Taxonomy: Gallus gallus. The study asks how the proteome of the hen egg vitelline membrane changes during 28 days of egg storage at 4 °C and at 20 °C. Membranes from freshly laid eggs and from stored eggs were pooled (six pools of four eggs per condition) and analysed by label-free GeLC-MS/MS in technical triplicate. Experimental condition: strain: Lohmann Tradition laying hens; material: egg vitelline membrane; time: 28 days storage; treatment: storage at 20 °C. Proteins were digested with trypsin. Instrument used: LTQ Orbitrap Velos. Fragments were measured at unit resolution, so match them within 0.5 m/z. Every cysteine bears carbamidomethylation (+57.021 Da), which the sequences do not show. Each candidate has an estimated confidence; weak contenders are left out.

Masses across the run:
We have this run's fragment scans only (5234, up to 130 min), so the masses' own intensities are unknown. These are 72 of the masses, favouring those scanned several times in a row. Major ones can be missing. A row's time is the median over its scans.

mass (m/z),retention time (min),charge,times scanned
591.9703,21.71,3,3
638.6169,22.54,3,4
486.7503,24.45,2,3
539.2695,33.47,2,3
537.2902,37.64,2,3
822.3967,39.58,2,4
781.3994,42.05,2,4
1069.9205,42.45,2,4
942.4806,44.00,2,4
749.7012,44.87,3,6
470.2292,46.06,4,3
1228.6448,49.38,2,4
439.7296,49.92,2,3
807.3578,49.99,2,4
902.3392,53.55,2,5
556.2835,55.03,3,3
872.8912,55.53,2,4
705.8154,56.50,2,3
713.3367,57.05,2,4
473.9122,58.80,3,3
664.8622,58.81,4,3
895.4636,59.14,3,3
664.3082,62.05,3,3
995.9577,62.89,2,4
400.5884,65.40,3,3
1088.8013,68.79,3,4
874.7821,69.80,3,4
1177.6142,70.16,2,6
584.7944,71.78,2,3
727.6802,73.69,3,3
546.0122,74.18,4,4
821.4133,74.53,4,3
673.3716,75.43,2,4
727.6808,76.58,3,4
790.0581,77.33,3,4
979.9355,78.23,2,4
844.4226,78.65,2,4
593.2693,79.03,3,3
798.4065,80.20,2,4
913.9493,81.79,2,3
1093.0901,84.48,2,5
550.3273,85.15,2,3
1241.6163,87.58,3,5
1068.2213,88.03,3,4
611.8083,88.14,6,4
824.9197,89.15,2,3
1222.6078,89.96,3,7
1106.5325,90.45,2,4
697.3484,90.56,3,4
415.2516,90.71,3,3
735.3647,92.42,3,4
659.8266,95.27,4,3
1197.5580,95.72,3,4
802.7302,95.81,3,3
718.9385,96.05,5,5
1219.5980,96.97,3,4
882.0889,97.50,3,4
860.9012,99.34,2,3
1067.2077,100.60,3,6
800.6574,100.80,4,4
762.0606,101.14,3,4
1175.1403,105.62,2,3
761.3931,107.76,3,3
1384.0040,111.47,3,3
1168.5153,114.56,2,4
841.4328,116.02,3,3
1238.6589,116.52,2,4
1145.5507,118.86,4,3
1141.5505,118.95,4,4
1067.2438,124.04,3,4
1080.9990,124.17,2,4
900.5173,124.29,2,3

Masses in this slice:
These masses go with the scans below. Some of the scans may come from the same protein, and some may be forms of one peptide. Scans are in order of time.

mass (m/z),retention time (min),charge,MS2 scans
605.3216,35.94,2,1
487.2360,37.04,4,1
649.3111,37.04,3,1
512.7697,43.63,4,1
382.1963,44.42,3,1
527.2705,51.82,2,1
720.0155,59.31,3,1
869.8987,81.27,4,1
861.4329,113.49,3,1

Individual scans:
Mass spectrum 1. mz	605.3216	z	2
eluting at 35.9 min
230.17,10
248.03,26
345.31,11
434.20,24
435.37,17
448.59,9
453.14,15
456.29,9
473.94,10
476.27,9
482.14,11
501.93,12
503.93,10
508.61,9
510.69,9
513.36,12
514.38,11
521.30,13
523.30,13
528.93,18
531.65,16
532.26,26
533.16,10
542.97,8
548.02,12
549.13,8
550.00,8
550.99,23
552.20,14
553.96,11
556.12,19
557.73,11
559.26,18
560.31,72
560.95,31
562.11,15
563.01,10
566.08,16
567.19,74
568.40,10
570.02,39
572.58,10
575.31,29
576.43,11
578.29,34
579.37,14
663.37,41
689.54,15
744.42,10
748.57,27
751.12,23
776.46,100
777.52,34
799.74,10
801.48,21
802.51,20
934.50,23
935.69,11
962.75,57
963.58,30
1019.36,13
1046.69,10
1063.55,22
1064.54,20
Proposed sequence: RFGSSAGLWTK 95%
Ion assignments: 434.20 y3, 663.37 b7, 776.46 b8, 1063.55 b10, 230.17 y2-H2O, 744.42 y7-H2O, 777.52 b8 isotope

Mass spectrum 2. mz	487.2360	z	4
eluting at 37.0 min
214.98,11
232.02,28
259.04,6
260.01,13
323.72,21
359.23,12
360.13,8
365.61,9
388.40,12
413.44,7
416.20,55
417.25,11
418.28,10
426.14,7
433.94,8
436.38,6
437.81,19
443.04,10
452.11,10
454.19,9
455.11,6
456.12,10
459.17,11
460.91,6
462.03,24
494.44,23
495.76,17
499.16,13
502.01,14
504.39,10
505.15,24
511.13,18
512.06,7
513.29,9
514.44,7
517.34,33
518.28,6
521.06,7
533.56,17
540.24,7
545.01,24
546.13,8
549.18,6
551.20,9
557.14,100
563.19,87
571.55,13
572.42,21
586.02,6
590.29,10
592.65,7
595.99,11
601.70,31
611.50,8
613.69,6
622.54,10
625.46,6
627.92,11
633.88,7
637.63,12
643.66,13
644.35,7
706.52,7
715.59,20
Proposed sequence: CVASSHEKYFGYTGALR 98%
Ion assignments: 359.23 y3, 416.20 y4, 517.34 y5, 563.19 y15^3, 260.01 b2, 505.15 b5, 633.88 b11^2, 232.02 a2, 417.25 y4 isotope, 518.28 y5 isotope

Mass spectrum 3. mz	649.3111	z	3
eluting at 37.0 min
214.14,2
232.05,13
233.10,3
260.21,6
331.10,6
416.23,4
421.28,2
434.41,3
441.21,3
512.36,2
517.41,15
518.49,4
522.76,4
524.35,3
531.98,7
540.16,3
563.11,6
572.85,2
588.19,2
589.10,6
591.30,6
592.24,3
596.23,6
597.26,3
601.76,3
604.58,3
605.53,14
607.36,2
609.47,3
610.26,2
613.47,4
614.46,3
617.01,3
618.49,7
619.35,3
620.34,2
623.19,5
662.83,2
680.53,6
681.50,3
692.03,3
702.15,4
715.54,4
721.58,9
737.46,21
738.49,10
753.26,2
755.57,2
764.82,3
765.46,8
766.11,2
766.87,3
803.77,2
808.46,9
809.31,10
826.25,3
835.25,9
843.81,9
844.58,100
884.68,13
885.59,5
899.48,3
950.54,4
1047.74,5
Same neutral mass as scan 2, at another charge and at about the same time. Shared peaks include that scan's b2, y4 and y5.
Proposed sequence: CVASSHEKYFGYTGALR 99%
Ion assignments: 416.23 y4, 517.41 y5, 680.53 y6, 737.46 y7, 1047.74 y9, 721.58 y12^2, 808.46 y14^2, 843.81 y15^2, 260.21 b2, 331.10 b3, 899.48 b8, 531.98 b9^2, 605.53 b10^2, 715.54 b12^2, 766.11 b13^2, 835.25 y15-H2O^2, 232.05 a2, 884.68 y8 or y16-H2O^2, 518.49 y5 isotope, 681.50 y6 isotope, 738.49 y7 isotope

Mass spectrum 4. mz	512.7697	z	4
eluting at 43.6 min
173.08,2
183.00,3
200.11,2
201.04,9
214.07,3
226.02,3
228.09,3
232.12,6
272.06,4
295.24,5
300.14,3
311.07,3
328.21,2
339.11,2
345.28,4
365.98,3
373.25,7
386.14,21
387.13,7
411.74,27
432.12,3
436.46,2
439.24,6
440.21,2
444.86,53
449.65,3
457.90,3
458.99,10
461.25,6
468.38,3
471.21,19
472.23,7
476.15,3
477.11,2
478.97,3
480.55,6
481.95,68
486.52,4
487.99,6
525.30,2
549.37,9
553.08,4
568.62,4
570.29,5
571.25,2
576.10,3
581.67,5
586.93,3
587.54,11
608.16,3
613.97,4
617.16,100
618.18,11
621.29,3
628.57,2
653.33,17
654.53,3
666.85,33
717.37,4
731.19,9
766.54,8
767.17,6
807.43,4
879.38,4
Proposed sequence: ECNLAEVPTHAVVVRPEK 99%
Ion assignments: 373.25 y3, 617.16 y11^2, 411.74 y11^3, 666.85 y12^2, 444.86 y12^3, 731.19 y13^2, 766.54 y14^2, 549.37 y15^3, 717.37 b6, 386.14 b3-H2O

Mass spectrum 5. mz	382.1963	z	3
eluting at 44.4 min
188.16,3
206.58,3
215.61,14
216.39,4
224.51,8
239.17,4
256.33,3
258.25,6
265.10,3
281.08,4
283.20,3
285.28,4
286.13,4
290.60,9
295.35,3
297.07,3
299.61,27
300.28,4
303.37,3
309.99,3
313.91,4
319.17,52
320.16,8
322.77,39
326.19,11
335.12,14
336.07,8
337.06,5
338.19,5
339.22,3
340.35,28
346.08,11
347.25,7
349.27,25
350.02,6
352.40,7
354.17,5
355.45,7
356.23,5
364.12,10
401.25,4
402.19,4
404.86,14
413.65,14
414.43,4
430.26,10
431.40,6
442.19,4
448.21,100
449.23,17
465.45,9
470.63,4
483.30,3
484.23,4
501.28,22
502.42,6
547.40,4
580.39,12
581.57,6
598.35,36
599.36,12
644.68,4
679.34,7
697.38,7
Proposed sequence: NTWVPVEGSR 99%
Ion assignments: 319.17 y3, 448.21 y4, 322.77 y6^2, 465.45 y8^2, 402.19 b3, 501.28 b4, 598.35 b5, 299.61 b5^2, 697.38 b6, 349.27 b6^2, 413.65 b7^2, 430.26 y4-H2O, 484.23 b4-NH3, 290.60 b5-H2O^2, 340.35 b6-H2O^2, 404.86 b7-H2O^2, 449.23 y4 isotope, 502.42 b4 isotope, 599.36 b5 isotope

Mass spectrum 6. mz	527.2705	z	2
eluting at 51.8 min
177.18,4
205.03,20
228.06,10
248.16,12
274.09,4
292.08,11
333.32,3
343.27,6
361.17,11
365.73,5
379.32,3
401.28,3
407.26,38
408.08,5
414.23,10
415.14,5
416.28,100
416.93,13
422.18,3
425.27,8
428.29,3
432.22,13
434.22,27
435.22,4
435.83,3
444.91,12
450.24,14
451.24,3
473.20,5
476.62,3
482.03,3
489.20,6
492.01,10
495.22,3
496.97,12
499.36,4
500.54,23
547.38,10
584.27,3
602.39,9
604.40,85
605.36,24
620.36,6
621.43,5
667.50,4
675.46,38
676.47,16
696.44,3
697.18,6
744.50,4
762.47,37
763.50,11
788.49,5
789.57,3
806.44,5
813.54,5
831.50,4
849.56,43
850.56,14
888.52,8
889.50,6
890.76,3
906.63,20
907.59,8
Proposed sequence: FGSSAGLWTK 99%
Ion assignments: 248.16 y2, 434.22 y3, 547.38 y4, 604.40 y5, 675.46 y6, 762.47 y7, 849.56 y8, 425.27 y8^2, 906.63 y9, 205.03 b2, 292.08 b3, 379.32 b4, 450.24 b5, 620.36 b7, 806.44 b8, 744.50 y7-H2O, 831.50 y8-H2O, 888.52 y9-H2O, 444.91 y9-H2O^2, 274.09 b3-H2O, 361.17 b4-H2O, 432.22 b5-H2O, 489.20 b6-H2O, 602.39 b7-H2O, 788.49 b8-H2O, 177.18 a2, 416.28 y3-H2O or y8-H2O^2, 435.22 y3 isotope, 451.24 b5 isotope, 605.36 y5 isotope, 676.47 y6 isotope, 763.50 y7 isotope, 789.57 b8-H2O isotope, 850.56 y8 isotope

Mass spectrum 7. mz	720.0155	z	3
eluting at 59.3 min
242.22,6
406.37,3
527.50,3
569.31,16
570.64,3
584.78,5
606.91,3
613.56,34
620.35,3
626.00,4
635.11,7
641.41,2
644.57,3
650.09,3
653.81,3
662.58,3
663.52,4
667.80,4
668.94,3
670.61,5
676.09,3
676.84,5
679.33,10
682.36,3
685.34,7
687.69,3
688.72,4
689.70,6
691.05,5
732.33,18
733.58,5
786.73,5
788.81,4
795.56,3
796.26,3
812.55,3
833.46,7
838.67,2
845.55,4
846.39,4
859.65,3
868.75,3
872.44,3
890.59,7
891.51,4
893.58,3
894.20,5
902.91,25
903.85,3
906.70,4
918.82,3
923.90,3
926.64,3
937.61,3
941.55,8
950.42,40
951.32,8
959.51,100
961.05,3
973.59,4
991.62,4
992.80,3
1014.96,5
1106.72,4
Proposed sequence: LQLNNLRAEDTGTYYCAR 99%
Ion assignments: 406.37 y3, 569.31 y4, 732.33 y5, 833.46 y6, 991.62 y8, 653.81 y11^2, 845.55 y14^2, 902.91 y15^2, 242.22 b2, 663.52 b12^2, 795.56 b14^2, 872.44 y7-H2O, 679.33 b6-NH3, 950.42 y16-H2O^2 or y16-NH3^2, 992.80 y8 isotope

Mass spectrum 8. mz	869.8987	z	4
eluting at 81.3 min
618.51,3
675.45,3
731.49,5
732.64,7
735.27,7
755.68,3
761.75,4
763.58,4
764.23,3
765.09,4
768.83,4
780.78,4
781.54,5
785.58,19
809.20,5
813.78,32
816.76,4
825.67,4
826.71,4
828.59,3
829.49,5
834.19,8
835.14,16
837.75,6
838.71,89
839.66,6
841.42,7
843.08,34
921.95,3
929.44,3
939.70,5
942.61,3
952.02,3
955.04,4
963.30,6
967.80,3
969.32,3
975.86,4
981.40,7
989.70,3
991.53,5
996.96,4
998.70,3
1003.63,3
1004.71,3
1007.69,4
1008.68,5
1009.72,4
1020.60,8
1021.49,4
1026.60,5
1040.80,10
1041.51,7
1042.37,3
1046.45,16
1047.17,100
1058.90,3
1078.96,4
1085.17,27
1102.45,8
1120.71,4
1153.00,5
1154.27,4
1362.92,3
Proposed sequence: ILLPVCGTDGFTYDNECGICAHNAQHGTEVK 90%
Ion assignments: 841.42 y15^2, 1046.45 y28^3, 1026.60 b10, 834.19 b15^2, 1040.80 y28-H2O^3 or y28-NH3^3

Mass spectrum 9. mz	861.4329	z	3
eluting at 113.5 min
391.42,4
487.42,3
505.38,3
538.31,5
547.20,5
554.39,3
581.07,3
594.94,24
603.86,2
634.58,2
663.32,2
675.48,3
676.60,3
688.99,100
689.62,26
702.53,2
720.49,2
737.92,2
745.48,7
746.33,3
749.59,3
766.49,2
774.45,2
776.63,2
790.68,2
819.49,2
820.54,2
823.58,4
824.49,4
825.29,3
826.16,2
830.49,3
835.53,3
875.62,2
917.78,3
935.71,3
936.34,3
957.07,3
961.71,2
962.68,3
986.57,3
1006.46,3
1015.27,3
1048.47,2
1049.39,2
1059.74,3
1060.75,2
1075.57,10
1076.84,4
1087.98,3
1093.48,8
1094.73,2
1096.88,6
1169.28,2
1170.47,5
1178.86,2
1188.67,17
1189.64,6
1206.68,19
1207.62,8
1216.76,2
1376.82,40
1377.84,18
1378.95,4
Proposed sequence: VQCVFDVSGTLPPEEASLVYFPK 90%
Ion assignments: 391.42 y3, 554.39 y4, 1376.82 y12, 688.99 y12^2, 745.48 y13^2, 917.78 y17^2, 487.42 b4, 935.71 b8, 1093.48 b10, 1206.68 b11, 603.86 b11^2, 1015.27 b19^2, 835.53 y7-H2O, 1075.57 b10-H2O, 1188.67 b11-H2O, 594.94 b11-H2O^2, 1189.64 b11-H2O isotope, 1207.62 b11 isotope, 1377.84 y12 isotope

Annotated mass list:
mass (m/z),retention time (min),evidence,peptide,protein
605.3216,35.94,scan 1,RFGSSAGLWTK,OLFML3
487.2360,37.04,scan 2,CVASSHEKYFGYTGALR,Ovotransferrin (P02789)
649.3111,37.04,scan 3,CVASSHEKYFGYTGALR,Ovotransferrin (P02789)
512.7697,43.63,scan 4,ECNLAEVPTHAVVVRPEK,Ovotransferrin (P02789)
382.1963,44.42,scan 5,NTWVPVEGSR,ZP3
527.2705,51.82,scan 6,FGSSAGLWTK,OLFML3
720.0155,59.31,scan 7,LQLNNLRAEDTGTYYCAR,a variant or close relative of Ig-like domain-containing protein (A0A8V0XA97)
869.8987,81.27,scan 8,ILLPVCGTDGFTYDNECGICAHNAQHGTEVK,SPINK5
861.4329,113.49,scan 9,VQCVFDVSGTLPPEEASLVYFPK,OLFML3

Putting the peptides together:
- Scans 1, 6 and 9: 3 peptides of Olfactomedin-like protein 3 (OLFML3, Q25C36). These scans cover residues 148-158 and 332-354 of its 392 residues.
- Scans 2, 3 and 4: 2 peptides of Ovotransferrin (P02789). These scans cover residues 532-548 and 602-619 of its 705 residues.